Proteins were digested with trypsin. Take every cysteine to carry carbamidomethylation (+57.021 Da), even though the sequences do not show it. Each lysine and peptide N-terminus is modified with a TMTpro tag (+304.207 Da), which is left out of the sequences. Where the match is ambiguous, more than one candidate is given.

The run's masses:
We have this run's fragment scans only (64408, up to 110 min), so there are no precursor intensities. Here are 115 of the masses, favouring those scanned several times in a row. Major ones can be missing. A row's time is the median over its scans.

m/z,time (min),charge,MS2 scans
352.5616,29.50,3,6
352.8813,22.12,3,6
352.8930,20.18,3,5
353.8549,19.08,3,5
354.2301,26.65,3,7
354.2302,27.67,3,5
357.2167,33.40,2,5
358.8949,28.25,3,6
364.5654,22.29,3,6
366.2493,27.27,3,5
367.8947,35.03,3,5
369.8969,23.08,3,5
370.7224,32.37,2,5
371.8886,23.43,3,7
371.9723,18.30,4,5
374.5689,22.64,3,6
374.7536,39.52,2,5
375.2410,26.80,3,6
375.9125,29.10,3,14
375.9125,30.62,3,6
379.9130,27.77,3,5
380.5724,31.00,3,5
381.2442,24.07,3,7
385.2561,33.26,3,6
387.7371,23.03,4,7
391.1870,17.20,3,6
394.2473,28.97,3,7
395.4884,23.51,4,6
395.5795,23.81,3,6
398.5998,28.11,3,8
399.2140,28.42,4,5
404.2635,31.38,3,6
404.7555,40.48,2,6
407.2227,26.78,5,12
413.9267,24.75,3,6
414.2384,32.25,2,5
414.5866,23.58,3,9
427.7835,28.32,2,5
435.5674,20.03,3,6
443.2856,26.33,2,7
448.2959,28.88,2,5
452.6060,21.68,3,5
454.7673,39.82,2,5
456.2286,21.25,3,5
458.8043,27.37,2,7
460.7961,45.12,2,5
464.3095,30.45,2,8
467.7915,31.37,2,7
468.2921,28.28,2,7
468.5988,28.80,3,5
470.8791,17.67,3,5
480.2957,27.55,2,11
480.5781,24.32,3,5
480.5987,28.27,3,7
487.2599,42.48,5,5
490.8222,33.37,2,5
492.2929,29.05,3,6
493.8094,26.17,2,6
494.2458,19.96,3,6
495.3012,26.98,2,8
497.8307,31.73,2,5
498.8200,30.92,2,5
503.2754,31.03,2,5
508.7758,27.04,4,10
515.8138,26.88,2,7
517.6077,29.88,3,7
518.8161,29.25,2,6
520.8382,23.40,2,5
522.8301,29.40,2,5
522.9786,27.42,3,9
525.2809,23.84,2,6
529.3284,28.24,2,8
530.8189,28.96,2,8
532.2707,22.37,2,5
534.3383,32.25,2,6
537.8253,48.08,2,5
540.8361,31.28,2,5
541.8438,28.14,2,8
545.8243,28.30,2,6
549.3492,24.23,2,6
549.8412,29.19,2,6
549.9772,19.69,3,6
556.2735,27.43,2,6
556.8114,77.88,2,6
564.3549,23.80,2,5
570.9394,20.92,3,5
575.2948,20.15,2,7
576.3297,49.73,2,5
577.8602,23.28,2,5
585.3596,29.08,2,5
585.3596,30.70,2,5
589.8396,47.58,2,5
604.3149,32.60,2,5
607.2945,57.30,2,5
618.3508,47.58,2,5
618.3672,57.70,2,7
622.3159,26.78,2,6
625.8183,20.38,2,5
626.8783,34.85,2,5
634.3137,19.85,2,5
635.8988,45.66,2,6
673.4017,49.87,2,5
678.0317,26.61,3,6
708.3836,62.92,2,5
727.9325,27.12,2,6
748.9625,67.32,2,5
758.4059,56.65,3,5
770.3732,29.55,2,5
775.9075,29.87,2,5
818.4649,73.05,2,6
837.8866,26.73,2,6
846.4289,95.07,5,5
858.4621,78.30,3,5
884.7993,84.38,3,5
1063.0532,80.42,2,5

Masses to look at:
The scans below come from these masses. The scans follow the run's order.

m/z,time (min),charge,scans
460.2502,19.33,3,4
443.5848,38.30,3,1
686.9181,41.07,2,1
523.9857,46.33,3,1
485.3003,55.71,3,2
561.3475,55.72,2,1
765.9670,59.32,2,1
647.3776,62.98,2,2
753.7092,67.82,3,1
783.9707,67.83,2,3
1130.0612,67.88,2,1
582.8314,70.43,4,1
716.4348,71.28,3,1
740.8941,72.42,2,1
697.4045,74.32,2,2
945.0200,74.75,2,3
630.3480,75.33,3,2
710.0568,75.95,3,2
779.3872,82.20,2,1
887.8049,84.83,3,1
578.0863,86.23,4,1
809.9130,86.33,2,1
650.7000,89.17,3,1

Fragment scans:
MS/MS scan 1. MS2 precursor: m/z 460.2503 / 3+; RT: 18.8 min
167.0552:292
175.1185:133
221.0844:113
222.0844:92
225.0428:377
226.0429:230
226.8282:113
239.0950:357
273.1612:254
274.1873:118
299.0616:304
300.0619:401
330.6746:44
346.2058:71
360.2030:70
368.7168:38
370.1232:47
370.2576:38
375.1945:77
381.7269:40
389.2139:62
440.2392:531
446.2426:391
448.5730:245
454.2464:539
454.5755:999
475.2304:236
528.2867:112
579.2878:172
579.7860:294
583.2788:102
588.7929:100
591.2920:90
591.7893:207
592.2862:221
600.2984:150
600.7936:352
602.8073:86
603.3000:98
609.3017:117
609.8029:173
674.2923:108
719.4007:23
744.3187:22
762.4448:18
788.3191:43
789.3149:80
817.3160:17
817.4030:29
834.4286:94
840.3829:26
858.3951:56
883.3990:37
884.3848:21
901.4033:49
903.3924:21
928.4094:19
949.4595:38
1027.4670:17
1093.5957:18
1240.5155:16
Annotation: {"175.1185": "y1", "274.1873": "y2", "273.1612": "y4^2+", "330.6746": "y5^2+", "719.4007": "b3", "360.2030": "b3^2+", "834.4286": "b4", "949.4595": "b5", "475.2304": "b5^2+", "528.2867": "y4-NH3", "901.4033": "y7-NH3", "817.4030": "b4-NH3", "454.2464": "p-H2O^3+", "454.5755": "p-NH3^3+"}
Best hit: REEDDRVR
Certainty: 95%

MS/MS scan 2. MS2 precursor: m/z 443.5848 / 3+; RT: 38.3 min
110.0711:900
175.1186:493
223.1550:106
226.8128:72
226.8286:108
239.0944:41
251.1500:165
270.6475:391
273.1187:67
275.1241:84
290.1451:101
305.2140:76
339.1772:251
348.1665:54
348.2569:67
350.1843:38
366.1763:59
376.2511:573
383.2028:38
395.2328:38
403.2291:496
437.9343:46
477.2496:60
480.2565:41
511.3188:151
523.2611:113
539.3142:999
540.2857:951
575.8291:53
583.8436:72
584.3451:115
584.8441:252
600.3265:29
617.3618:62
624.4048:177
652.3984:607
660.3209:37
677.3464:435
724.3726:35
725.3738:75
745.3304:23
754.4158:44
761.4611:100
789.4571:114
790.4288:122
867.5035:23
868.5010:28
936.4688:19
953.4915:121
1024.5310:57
Annotation: {"175.1186": "y1", "290.1451": "y2", "403.2291": "y3", "540.2857": "y4", "270.6475": "y4^2+", "677.3464": "y5", "339.1772": "y5^2+", "790.4288": "y6", "953.4915": "y7", "477.2496": "y7^2+", "376.2511": "b1", "539.3142": "b2", "652.3984": "b3", "789.4571": "b4", "395.2328": "b4^2+", "273.1187": "y2-NH3", "523.2611": "y4-NH3", "660.3209": "y5-NH3", "936.4688": "y7-NH3", "348.2569": "a1", "511.3188": "a2", "624.4048": "a3", "761.4611": "a4", "223.1550": "int LH-CO", "251.1500": "int LH", "275.1241": "int HH", "366.1763": "int HLD", "110.0711": "immonium H", "305.2140": "intact tag"}
Best hit: AYLHHLDR
Certainty: 99%

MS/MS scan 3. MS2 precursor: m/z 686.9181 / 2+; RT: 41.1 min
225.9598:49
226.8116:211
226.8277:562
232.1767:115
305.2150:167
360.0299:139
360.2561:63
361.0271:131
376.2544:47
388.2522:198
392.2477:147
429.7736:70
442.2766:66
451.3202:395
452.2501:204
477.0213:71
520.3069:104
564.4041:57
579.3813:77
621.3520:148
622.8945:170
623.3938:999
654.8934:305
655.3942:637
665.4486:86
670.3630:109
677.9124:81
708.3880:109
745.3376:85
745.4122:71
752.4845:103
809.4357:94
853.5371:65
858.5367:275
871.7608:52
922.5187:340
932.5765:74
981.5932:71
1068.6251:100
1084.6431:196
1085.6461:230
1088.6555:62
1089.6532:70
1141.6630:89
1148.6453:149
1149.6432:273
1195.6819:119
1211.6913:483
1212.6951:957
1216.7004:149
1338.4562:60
Annotation: {"451.3202": "y1", "564.4041": "y2", "665.4486": "y3", "752.4845": "y4", "853.5371": "y5", "981.5932": "y6", "392.2477": "b1", "520.3069": "b2", "621.3520": "b3", "708.3880": "b4", "809.4357": "b5", "922.5187": "b6", "677.9124": "p-H2O^2+", "305.2150": "intact tag"}
Best hit: SQTSTLK
Certainty: 99%

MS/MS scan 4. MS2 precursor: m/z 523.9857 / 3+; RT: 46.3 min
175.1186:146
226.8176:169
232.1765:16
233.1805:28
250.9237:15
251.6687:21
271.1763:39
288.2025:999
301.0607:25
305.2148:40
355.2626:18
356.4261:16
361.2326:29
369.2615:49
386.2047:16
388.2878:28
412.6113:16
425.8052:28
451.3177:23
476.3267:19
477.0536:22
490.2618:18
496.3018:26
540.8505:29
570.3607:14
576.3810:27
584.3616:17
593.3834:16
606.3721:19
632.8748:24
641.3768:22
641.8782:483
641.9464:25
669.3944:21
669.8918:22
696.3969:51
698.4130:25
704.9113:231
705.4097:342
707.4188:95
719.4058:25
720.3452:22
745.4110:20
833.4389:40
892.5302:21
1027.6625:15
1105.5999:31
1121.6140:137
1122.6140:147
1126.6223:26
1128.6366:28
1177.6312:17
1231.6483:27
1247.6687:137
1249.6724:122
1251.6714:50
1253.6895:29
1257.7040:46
Annotation: {"175.1186": "y1", "288.2025": "y2", "490.2618": "y4", "720.3452": "y6", "833.4389": "y7", "369.2615": "b1^2+", "425.8052": "b2^2+", "476.3267": "b3^2+", "540.8505": "b4^2+", "584.3616": "b5^2+", "641.8782": "b6^2+", "698.4130": "b7^2+", "271.1763": "y2-NH3", "386.2047": "y3-NH3", "632.8748": "b6-H2O^2+", "305.2148": "intact tag"}
Best hit: KLTQ[Deamidated]SDIR
Certainty: 99%

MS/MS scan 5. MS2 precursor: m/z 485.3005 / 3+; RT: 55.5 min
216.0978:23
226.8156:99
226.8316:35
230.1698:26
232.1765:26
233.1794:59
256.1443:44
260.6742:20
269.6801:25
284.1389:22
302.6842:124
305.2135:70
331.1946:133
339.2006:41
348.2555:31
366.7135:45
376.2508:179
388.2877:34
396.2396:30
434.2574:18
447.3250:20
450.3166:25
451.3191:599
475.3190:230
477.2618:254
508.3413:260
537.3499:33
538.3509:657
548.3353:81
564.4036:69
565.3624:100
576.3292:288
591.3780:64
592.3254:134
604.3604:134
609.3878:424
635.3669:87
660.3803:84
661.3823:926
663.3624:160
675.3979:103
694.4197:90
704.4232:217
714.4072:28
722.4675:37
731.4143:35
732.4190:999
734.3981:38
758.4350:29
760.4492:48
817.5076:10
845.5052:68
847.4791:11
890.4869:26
Annotation: {"451.3191": "y1", "538.3509": "y2", "269.6801": "y2^2+", "609.3878": "y3", "722.4675": "y4", "376.2508": "b1", "475.3190": "b2", "604.3604": "b3", "661.3823": "b4", "732.4190": "b5", "845.5052": "b6", "260.6742": "y2-H2O^2+", "591.3780": "y3-H2O", "714.4072": "b5-H2O", "348.2555": "a1", "447.3250": "a2", "704.4232": "a5", "817.5076": "a6", "305.2135": "intact tag"}
Best hit: AVEGALASK
Certainty: 99%

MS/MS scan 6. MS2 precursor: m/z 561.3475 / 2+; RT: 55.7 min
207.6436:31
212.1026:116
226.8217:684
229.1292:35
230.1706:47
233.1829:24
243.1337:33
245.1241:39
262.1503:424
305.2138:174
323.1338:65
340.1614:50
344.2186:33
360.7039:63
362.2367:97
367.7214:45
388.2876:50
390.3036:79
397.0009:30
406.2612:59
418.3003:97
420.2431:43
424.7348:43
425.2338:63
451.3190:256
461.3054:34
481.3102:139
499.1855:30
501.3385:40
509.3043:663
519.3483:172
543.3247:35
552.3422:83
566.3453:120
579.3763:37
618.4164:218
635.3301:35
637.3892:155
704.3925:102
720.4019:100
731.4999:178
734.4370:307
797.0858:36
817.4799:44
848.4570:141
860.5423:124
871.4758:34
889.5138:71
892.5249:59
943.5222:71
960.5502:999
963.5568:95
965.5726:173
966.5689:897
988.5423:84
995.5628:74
Annotation: {"262.1503": "y2", "704.3925": "y6", "418.3003": "b1", "519.3483": "b2", "618.4164": "b3", "731.4999": "b4", "860.5423": "b5", "245.1241": "y2-NH3", "501.3385": "b2-H2O", "390.3036": "a1", "552.3422": "p-H2O^2+", "305.2138": "intact tag"}
Best hit: ITVIESR
Certainty: 70%
Lower-ranked matches: none of these, probability 30%

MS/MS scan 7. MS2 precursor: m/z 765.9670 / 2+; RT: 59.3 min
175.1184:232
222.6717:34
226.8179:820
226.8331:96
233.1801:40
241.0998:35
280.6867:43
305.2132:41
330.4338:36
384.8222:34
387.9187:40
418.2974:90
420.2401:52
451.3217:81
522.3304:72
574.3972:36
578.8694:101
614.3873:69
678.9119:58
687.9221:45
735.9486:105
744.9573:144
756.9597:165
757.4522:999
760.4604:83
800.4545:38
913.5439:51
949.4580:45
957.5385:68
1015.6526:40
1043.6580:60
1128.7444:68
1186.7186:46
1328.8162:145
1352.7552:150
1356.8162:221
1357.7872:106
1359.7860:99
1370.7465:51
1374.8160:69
Annotation: {"175.1184": "y1", "957.5385": "y9", "418.2974": "b1", "574.3972": "b2", "760.4604": "b4", "1043.6580": "b7", "522.3304": "b7^2+", "578.8694": "b8^2+", "614.3873": "b9^2+", "1356.8162": "b10", "678.9119": "b10^2+", "800.4545": "b5-NH3", "913.5439": "b6-NH3", "1015.6526": "a7", "1328.8162": "a10", "756.9597": "p-H2O^2+", "757.4522": "p-NH3^2+", "305.2132": "intact tag"}
Best hit: LRGEGLIIAER
Certainty: 99%

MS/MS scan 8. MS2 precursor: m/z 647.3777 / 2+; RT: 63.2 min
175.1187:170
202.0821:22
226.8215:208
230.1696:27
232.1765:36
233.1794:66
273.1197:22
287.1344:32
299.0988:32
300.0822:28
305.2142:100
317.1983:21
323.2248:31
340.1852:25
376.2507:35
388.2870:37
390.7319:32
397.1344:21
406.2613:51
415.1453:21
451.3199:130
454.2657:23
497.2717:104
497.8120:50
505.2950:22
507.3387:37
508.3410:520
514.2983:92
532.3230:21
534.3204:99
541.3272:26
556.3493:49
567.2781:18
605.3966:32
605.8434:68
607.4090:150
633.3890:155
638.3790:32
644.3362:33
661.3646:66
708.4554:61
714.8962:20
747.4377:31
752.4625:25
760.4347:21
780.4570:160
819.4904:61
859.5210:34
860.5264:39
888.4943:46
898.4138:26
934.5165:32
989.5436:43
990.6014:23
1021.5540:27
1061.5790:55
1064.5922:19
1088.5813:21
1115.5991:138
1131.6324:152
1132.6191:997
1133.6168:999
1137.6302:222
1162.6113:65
Annotation: {"175.1187": "y1", "514.2983": "y4", "661.3646": "y5", "760.4347": "y6", "888.4943": "y7", "406.2613": "b1", "534.3204": "b2", "633.3890": "b3", "780.4570": "b4", "990.6014": "b6", "287.1344": "y2-NH3", "497.2717": "y4-NH3", "644.3362": "y5-NH3", "605.3966": "a3", "752.4625": "a4", "305.2142": "intact tag"}
Best hit: TQVFPLER
Certainty: 99%

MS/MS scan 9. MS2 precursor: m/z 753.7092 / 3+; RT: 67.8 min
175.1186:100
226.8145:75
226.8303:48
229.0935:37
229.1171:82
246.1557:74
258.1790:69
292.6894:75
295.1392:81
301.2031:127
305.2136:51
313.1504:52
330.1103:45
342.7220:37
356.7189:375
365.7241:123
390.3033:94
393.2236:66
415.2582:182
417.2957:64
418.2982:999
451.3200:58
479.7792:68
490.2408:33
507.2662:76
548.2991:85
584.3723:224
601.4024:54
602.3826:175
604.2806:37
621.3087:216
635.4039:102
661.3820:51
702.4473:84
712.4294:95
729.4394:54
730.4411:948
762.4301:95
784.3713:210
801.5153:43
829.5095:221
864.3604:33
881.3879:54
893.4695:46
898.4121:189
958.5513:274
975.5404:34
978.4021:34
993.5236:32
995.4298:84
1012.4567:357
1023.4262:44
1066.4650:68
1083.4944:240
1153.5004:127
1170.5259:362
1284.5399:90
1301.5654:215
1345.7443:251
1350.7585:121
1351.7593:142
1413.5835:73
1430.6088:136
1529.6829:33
Annotation: {"175.1186": "y1", "246.1557": "y2", "393.2236": "y3", "507.2662": "y4", "621.3087": "y5", "784.3713": "y6", "898.4121": "y7", "1012.4567": "y8", "1083.4944": "y9", "1170.5259": "y10", "1301.5654": "y11", "1430.6088": "y12", "1529.6829": "y13", "418.2982": "b1", "602.3826": "b3", "730.4411": "b4", "829.5095": "b5", "958.5513": "b6", "490.2408": "y4-NH3", "604.2806": "y5-NH3", "881.3879": "y7-NH3", "995.4298": "y8-NH3", "1066.4650": "y9-NH3", "1153.5004": "y10-NH3", "1284.5399": "y11-NH3", "1413.5835": "y12-NH3", "584.3723": "b3-H2O", "712.4294": "b4-H2O", "390.3033": "a1", "702.4473": "a4", "801.5153": "a5", "229.0935": "int NN", "229.1171": "int VE", "295.1392": "int PSQ-H2O", "313.1504": "int PSQ", "305.2136": "intact tag"}
Best hit: LPSQVEMSANNYNNFAR
Certainty: 99%

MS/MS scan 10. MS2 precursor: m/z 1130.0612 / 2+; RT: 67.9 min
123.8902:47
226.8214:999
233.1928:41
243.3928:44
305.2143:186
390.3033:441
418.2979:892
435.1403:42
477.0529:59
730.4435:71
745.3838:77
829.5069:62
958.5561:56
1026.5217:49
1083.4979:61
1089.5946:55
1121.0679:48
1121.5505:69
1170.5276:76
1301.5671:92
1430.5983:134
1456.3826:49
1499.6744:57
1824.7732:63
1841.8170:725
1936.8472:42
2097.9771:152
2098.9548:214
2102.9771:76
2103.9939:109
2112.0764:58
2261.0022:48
Same neutral mass as scan 9, at another charge and at about the same time. Shared peaks include scan 9's b1, b4, b5, b6, y9, y10, y11 and y12.
Annotation: {"1083.4979": "y9", "1170.5276": "y10", "1301.5671": "y11", "1430.5983": "y12", "1841.8170": "y16", "418.2979": "b1", "730.4435": "b4", "829.5069": "b5", "958.5561": "b6", "1089.5946": "b7", "1824.7732": "y16-NH3", "390.3033": "a1", "1121.0679": "p-H2O^2+", "1121.5505": "p-NH3^2+", "305.2143": "intact tag"}
Best hit: LPSQVEMSANNYNNFAR
Certainty: 90%

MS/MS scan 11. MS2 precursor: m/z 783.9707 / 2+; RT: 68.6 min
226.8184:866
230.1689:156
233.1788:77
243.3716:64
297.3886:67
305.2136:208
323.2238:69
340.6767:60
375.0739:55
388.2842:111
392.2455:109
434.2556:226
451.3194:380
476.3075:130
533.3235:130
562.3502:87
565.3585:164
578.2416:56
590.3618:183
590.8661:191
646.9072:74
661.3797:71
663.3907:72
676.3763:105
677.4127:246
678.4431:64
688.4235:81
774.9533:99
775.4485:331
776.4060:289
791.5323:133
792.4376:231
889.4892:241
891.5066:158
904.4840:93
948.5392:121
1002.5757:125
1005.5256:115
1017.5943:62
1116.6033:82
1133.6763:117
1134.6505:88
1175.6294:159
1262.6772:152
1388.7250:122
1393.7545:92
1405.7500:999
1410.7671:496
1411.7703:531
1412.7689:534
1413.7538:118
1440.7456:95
Annotation: {"451.3194": "y1", "565.3585": "y2", "678.4431": "y3", "791.5323": "y4", "1133.6763": "y7", "434.2556": "b1", "533.3235": "b2", "661.3797": "b3", "776.4060": "b4", "889.4892": "b5", "1002.5757": "b6", "1116.6033": "b7", "1017.5943": "y6-NH3", "774.9533": "p-H2O^2+", "775.4485": "p-NH3^2+", "305.2136": "intact tag"}
Best hit: EVQDLLNK
Certainty: 99%
Likely co-fragmented peptide: SGLTEVGPTVFR, charge 2, m/z 783.94; its peaks: b3 562.3502, b4 663.3907, y6 676.3763, b5 792.4376, b6 891.5066, y8 904.4840, y9 1005.5256, y11 1175.6294

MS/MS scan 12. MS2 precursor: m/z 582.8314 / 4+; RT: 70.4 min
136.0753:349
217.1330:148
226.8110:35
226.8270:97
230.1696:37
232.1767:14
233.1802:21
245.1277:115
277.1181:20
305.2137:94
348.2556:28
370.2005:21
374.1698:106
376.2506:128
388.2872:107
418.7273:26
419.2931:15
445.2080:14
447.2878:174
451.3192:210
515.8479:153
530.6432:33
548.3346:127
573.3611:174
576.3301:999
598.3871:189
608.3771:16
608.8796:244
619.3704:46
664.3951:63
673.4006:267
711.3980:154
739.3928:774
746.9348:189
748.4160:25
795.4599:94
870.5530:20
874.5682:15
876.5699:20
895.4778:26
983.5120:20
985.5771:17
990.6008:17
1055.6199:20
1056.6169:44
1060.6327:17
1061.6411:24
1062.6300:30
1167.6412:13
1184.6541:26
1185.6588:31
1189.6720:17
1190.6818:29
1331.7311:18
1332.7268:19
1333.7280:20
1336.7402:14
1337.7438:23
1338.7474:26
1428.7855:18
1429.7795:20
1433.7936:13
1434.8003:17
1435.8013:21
Annotation: {"451.3192": "y1", "598.3871": "y2", "515.8479": "y3^2+", "573.3611": "y4^2+", "608.8796": "y5^2+", "673.4006": "y6^2+", "746.9348": "y7^2+", "795.4599": "y8^2+", "530.6432": "y8^3+", "376.2506": "b1", "447.2878": "b2", "576.3301": "b3", "739.3928": "b4", "983.5120": "b6", "664.3951": "y6-H2O^2+", "348.2556": "a1", "419.2931": "a2", "548.3346": "a3", "711.3980": "a4", "217.1330": "int PF-CO", "245.1277": "int PF", "277.1181": "int FE", "374.1698": "int PFE", "445.2080": "int PFEA", "619.3704": "int ADK", "748.4160": "int EADK", "136.0753": "immonium Y", "305.2137": "intact tag"}
Best hit: AAEYPFEADKFK
Certainty: 99%

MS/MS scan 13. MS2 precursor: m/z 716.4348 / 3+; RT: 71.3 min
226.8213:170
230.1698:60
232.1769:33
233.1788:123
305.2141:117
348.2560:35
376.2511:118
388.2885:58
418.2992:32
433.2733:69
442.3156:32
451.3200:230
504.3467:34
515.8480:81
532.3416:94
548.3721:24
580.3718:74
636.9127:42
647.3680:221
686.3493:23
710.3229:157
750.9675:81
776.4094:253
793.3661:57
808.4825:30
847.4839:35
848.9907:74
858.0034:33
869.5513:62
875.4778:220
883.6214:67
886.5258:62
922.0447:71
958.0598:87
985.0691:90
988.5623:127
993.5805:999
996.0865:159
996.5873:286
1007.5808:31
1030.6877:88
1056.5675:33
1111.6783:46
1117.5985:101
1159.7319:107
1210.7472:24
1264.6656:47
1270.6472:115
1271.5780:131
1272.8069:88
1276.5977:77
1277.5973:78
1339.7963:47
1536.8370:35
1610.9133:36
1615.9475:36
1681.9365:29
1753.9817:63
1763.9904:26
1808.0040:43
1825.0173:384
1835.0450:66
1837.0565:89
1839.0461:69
Annotation: {"451.3200": "y1", "883.6214": "y2", "442.3156": "y2^2+", "1030.6877": "y3", "515.8480": "y3^2+", "1159.7319": "y4", "580.3718": "y4^2+", "1272.8069": "y5", "636.9127": "y5^2+", "750.9675": "y7^2+", "1615.9475": "y8", "808.4825": "y8^2+", "886.5258": "y10^2+", "376.2511": "b1", "433.2733": "b2", "532.3416": "b3", "647.3680": "b4", "776.4094": "b5", "875.4778": "b6", "988.5623": "b7", "1117.5985": "b8", "1264.6656": "b9", "848.9907": "b10^2+", "348.2560": "a1", "504.3467": "a3", "847.4839": "a6", "305.2141": "intact tag"}
Best hit: AGVDEVIEFKK
Certainty: 99%

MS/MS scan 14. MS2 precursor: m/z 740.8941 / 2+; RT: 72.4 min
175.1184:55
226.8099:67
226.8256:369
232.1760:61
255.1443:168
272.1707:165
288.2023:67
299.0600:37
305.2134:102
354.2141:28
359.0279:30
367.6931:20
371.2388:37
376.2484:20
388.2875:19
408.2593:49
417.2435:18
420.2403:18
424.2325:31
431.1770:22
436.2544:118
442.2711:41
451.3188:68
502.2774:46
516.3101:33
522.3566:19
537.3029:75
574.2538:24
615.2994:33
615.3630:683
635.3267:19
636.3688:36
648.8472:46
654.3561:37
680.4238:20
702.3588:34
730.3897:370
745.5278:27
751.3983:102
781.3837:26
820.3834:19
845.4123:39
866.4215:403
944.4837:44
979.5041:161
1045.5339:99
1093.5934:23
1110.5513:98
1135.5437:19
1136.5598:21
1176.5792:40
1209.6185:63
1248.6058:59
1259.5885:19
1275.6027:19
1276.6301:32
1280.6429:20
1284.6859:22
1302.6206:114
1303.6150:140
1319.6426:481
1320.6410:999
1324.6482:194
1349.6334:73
Annotation: {"175.1184": "y1", "272.1707": "y2", "371.2388": "y3", "502.2774": "y4", "615.3630": "y5", "730.3897": "y6", "845.4123": "y7", "944.4837": "y8", "1045.5339": "y9", "436.2544": "b1", "537.3029": "b2", "636.3688": "b3", "751.3983": "b4", "866.4215": "b5", "979.5041": "b6", "1110.5513": "b7", "1209.6185": "b8", "255.1443": "y2-NH3", "354.2141": "y3-NH3", "408.2593": "a1", "431.1770": "int TVDD", "305.2134": "intact tag"}
Best hit: MTVDDIMVPR
Certainty: 99%

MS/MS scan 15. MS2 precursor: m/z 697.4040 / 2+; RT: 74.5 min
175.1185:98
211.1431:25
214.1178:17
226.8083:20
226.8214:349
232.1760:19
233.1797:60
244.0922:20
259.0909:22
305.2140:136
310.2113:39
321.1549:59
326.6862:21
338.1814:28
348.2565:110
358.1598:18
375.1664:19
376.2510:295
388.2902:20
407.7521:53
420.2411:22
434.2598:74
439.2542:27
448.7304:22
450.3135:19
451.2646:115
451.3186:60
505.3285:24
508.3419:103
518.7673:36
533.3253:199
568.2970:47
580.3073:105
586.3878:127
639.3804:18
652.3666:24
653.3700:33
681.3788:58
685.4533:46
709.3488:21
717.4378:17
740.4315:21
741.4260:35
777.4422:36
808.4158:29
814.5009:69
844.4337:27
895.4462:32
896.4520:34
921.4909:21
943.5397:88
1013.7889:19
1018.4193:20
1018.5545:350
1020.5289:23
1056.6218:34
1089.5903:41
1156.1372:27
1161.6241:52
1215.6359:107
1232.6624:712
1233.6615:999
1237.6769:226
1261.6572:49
Annotation: {"175.1185": "y1", "338.1814": "y2", "451.2646": "y3", "580.3073": "y4", "709.3488": "y5", "808.4158": "y6", "1018.5545": "y8", "376.2510": "b1", "586.3878": "b3", "685.4533": "b4", "814.5009": "b5", "943.5397": "b6", "1056.6218": "b7", "321.1549": "y2-NH3", "348.2565": "a1", "310.2113": "int PLV", "358.1598": "int VEE", "439.2542": "int PLVE", "568.2970": "int PLVEE", "681.3788": "int PLVEEL", "305.2140": "intact tag"}
Best hit: APLVEELYR
Certainty: 99%

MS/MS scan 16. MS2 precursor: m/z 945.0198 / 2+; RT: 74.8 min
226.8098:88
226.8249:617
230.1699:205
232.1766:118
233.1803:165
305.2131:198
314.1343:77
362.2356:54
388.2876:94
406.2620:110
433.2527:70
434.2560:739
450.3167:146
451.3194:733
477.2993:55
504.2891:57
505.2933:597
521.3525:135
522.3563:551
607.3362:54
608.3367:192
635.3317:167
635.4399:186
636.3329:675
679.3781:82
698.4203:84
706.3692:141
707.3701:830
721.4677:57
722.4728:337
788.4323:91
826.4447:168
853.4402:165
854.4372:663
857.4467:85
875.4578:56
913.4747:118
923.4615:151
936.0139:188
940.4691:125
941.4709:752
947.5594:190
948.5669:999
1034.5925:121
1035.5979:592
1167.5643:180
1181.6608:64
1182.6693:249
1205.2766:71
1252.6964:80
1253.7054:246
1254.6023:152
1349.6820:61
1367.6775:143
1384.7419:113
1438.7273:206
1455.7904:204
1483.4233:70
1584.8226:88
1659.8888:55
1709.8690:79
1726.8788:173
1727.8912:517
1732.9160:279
Annotation: {"451.3194": "y1", "522.3563": "y2", "635.4399": "y3", "722.4728": "y4", "948.5669": "y6", "1035.5979": "y7", "1182.6693": "y8", "1253.7054": "y9", "1384.7419": "y10", "1455.7904": "y11", "434.2560": "b1", "505.2933": "b2", "636.3329": "b3", "707.3701": "b4", "854.4372": "b5", "941.4709": "b6", "1167.5643": "b8", "1254.6023": "b9", "1367.6775": "b10", "1438.7273": "b11", "923.4615": "b6-H2O", "1349.6820": "b10-H2O", "406.2620": "a1", "477.2993": "a2", "608.3367": "a3", "679.3781": "a4", "826.4447": "a5", "913.4747": "a6", "936.0139": "p-H2O^2+", "314.1343": "int SPE", "305.2131": "intact tag"}
Best hit: EAMAFSPESLAK
Certainty: 99%

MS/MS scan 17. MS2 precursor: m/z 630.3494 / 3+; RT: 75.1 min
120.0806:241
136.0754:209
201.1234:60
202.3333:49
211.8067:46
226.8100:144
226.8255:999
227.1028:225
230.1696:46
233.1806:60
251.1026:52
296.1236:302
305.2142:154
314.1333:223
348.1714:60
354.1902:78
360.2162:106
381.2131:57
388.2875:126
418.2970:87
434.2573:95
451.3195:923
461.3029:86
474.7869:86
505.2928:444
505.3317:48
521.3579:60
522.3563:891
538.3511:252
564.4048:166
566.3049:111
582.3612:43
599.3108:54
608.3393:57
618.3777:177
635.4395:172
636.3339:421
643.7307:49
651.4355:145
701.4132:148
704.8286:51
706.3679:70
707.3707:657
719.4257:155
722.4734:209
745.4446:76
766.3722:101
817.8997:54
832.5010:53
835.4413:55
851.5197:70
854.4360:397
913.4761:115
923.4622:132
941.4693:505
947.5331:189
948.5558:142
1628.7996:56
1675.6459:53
The same neutral mass as scan 16, at another charge and at about the same time. Shared peaks include that scan's b3, b4, b5, b6, y1, y2, y3 and y4.
Annotation: {"451.3195": "y1", "522.3563": "y2", "635.4395": "y3", "722.4734": "y4", "851.5197": "y5", "474.7869": "y6^2+", "434.2573": "b1", "505.2928": "b2", "636.3339": "b3", "707.3707": "b4", "854.4360": "b5", "941.4693": "b6", "505.3317": "y2-NH3", "923.4622": "b6-H2O", "608.3393": "a3", "913.4761": "a6", "201.1234": "int SL", "227.1028": "int PE", "296.1236": "int SPE-H2O", "314.1333": "int SPE", "120.0806": "immonium F", "305.2142": "intact tag"}
Best hit: EAMAFSPESLAK
Certainty: 99%

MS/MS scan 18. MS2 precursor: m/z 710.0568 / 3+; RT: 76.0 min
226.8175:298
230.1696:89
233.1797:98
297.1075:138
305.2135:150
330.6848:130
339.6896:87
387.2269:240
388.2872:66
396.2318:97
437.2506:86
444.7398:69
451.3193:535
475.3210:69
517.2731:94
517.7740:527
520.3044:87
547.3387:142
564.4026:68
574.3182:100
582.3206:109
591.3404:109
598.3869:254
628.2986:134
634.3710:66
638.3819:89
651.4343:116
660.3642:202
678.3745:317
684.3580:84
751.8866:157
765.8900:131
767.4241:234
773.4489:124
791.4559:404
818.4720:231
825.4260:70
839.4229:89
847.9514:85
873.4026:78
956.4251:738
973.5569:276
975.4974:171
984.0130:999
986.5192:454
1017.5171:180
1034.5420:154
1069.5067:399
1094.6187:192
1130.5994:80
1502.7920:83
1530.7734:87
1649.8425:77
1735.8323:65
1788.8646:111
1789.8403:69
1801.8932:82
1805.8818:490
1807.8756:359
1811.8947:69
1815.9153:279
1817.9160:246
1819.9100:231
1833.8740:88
Annotation: {"451.3193": "y1", "598.3869": "y2", "818.4720": "y4", "1094.6187": "y6", "847.9514": "y11^2+", "634.3710": "b3", "1034.5420": "b6", "517.7740": "b6^2+", "574.3182": "b7^2+", "684.3580": "b9^2+", "1530.7734": "b10", "765.8900": "b10^2+", "839.4229": "b11^2+", "773.4489": "b4-NH3", "387.2269": "b4-NH3^2+", "1017.5171": "b6-NH3", "1130.5994": "b7-NH3", "305.2135": "intact tag"}
Best hit: ESLREDLYGYFK
Certainty: 99%

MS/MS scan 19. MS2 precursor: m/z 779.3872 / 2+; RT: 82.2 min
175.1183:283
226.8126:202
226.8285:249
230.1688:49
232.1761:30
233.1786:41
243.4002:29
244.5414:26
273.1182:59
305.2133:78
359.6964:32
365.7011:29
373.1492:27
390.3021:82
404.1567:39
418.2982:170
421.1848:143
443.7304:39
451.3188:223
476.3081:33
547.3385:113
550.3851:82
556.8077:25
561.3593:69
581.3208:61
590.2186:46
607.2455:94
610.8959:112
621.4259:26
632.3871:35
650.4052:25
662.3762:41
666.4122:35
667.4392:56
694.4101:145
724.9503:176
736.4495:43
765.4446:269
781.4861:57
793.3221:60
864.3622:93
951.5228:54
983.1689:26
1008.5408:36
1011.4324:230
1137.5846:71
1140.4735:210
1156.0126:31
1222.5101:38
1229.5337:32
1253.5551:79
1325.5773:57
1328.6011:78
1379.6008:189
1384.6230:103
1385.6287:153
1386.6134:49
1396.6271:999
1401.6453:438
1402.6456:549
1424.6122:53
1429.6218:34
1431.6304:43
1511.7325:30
Annotation: {"175.1183": "y1", "421.1848": "y3", "607.2455": "y5", "793.3221": "y6", "864.3622": "y7", "1011.4324": "y8", "1140.4735": "y9", "418.2982": "b1", "547.3385": "b2", "694.4101": "b3", "765.4446": "b4", "951.5228": "b5", "1008.5408": "b6", "1137.5846": "b7", "273.1182": "y2-NH3", "404.1567": "y3-NH3", "590.2186": "y5-NH3", "390.3021": "a1", "666.4122": "a3", "373.1492": "int WGE", "305.2133": "intact tag"}
Best hit: IEFAWGEMDR
Certainty: 99%

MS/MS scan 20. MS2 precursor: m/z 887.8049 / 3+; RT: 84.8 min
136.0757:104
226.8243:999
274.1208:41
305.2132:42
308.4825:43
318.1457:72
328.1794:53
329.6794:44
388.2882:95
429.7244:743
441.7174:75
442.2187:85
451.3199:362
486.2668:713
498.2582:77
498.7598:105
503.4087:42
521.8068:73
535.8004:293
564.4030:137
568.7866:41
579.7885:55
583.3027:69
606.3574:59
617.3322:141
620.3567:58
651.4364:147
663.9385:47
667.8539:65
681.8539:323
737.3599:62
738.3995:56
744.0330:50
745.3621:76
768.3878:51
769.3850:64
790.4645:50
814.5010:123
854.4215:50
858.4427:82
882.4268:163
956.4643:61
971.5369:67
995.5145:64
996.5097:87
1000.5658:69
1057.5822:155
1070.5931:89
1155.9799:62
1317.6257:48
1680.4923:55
Annotation: {"451.3199": "y1", "564.4030": "y2", "651.4364": "y3", "814.5010": "y4", "1000.5658": "y6", "1057.5822": "y7", "606.3574": "b3", "858.4427": "b5", "429.7244": "b5^2+", "486.2668": "b6^2+", "1070.5931": "b7", "535.8004": "b7^2+", "617.3322": "b8^2+", "681.8539": "b9^2+", "738.3995": "b10^2+", "136.0757": "immonium Y", "305.2132": "intact tag"}
Best hit: PFGHDLVYELEGGEYSLK
Certainty: 99%

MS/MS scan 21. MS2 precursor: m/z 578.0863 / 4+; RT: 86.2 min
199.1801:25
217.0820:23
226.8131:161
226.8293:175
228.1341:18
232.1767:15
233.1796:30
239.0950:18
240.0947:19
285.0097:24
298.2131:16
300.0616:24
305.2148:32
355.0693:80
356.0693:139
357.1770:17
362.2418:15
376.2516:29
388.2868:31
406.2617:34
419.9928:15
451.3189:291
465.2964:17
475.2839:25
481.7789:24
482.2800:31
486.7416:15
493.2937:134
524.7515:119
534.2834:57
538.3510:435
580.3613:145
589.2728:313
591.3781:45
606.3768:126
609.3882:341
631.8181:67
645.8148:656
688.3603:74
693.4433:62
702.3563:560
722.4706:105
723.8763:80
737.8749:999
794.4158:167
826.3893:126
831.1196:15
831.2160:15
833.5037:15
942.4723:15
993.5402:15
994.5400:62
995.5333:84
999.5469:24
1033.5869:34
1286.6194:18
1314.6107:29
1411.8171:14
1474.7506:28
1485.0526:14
Annotation: {"451.3189": "y1", "580.3613": "y2", "693.4433": "y3", "406.2617": "b1", "493.2937": "b2", "606.3768": "b3", "833.5037": "b5", "1033.5869": "b7", "475.2839": "b2-H2O", "465.2964": "a2", "305.2148": "intact tag"}
Best hit: TSILNEAQLDNLLEK
Certainty: 90%

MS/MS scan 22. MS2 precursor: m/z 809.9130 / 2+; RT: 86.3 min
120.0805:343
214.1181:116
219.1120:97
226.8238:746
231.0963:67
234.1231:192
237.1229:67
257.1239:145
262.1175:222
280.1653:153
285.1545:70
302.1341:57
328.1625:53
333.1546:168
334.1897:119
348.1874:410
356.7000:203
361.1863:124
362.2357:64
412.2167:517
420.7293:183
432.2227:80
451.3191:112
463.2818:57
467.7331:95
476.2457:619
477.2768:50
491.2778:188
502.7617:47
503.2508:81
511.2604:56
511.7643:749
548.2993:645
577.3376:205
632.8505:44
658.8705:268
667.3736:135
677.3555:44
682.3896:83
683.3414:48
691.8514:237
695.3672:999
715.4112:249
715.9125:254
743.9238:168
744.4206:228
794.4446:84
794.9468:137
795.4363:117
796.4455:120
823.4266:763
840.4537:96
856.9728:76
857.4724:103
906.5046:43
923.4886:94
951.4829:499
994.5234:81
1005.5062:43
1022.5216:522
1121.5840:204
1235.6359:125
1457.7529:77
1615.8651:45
Annotation: {"237.1229": "y2", "362.2357": "b1", "491.2778": "b2", "548.2993": "b3", "695.3672": "b4", "823.4266": "b5", "951.4829": "b6", "1022.5216": "b7", "1121.5840": "b8", "1235.6359": "b9", "219.1120": "y2-H2O", "677.3555": "b4-H2O", "463.2818": "a2", "667.3736": "a4", "795.4363": "a5", "923.4886": "a6", "994.5234": "a7", "285.1545": "int AVN", "328.1625": "int QQA", "333.1546": "int GFQ", "361.1863": "int VNF", "432.2227": "int AVNF", "120.0805": "immonium F", "796.4455": "a5 13C"}
Best hit: GEGFQQAVNFAF
Certainty: 99%

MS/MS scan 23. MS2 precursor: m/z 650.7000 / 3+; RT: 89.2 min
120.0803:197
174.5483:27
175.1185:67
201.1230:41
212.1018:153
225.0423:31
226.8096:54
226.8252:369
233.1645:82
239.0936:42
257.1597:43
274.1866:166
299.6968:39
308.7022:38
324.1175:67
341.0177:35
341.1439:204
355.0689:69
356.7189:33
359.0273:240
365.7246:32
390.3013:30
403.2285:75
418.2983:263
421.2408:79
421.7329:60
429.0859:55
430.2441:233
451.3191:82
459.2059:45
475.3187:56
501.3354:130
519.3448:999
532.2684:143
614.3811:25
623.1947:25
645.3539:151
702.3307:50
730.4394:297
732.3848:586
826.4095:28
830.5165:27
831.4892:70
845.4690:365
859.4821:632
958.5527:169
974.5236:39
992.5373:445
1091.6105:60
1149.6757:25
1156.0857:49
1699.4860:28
Annotation: {"175.1185": "y1", "274.1866": "y2", "403.2285": "y3", "532.2684": "y4", "645.3539": "y5", "732.3848": "y6", "845.4690": "y7", "992.5373": "y8", "1091.6105": "y9", "418.2983": "b1", "519.3448": "b2", "730.4394": "b4", "859.4821": "b5", "958.5527": "b6", "257.1597": "y2-NH3", "974.5236": "y8-H2O", "501.3354": "b2-H2O", "390.3013": "a1", "831.4892": "a5", "201.1230": "int LS", "212.1018": "int PN", "341.1439": "int PNE", "459.2059": "int SIQ[Deamidated]E", "120.0803": "immonium F"}
Best hit: LTPNEVFLSIQ[Deamidated]EVR
Certainty: 99%

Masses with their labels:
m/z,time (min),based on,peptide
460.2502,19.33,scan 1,REEDDRVR
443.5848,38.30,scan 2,AYLHHLDR
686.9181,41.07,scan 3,SQTSTLK
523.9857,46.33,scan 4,KLTQ[Deamidated]SDIR
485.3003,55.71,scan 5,AVEGALASK
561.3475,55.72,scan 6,ITVIESR (uncertain)
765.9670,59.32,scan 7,LRGEGLIIAER
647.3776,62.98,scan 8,TQVFPLER
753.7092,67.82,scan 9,LPSQVEMSANNYNNFAR
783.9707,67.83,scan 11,EVQDLLNK
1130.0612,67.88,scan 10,LPSQVEMSANNYNNFAR
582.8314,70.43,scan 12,AAEYPFEADKFK
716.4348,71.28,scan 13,AGVDEVIEFKK
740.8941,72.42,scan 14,MTVDDIMVPR
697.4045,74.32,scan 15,APLVEELYR
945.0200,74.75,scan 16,EAMAFSPESLAK
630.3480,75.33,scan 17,EAMAFSPESLAK
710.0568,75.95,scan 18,ESLREDLYGYFK
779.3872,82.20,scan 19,IEFAWGEMDR
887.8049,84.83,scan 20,PFGHDLVYELEGGEYSLK
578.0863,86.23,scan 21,TSILNEAQLDNLLEK
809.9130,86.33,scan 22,GEGFQQAVNFAF
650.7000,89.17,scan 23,LTPNEVFLSIQ[Deamidated]EVR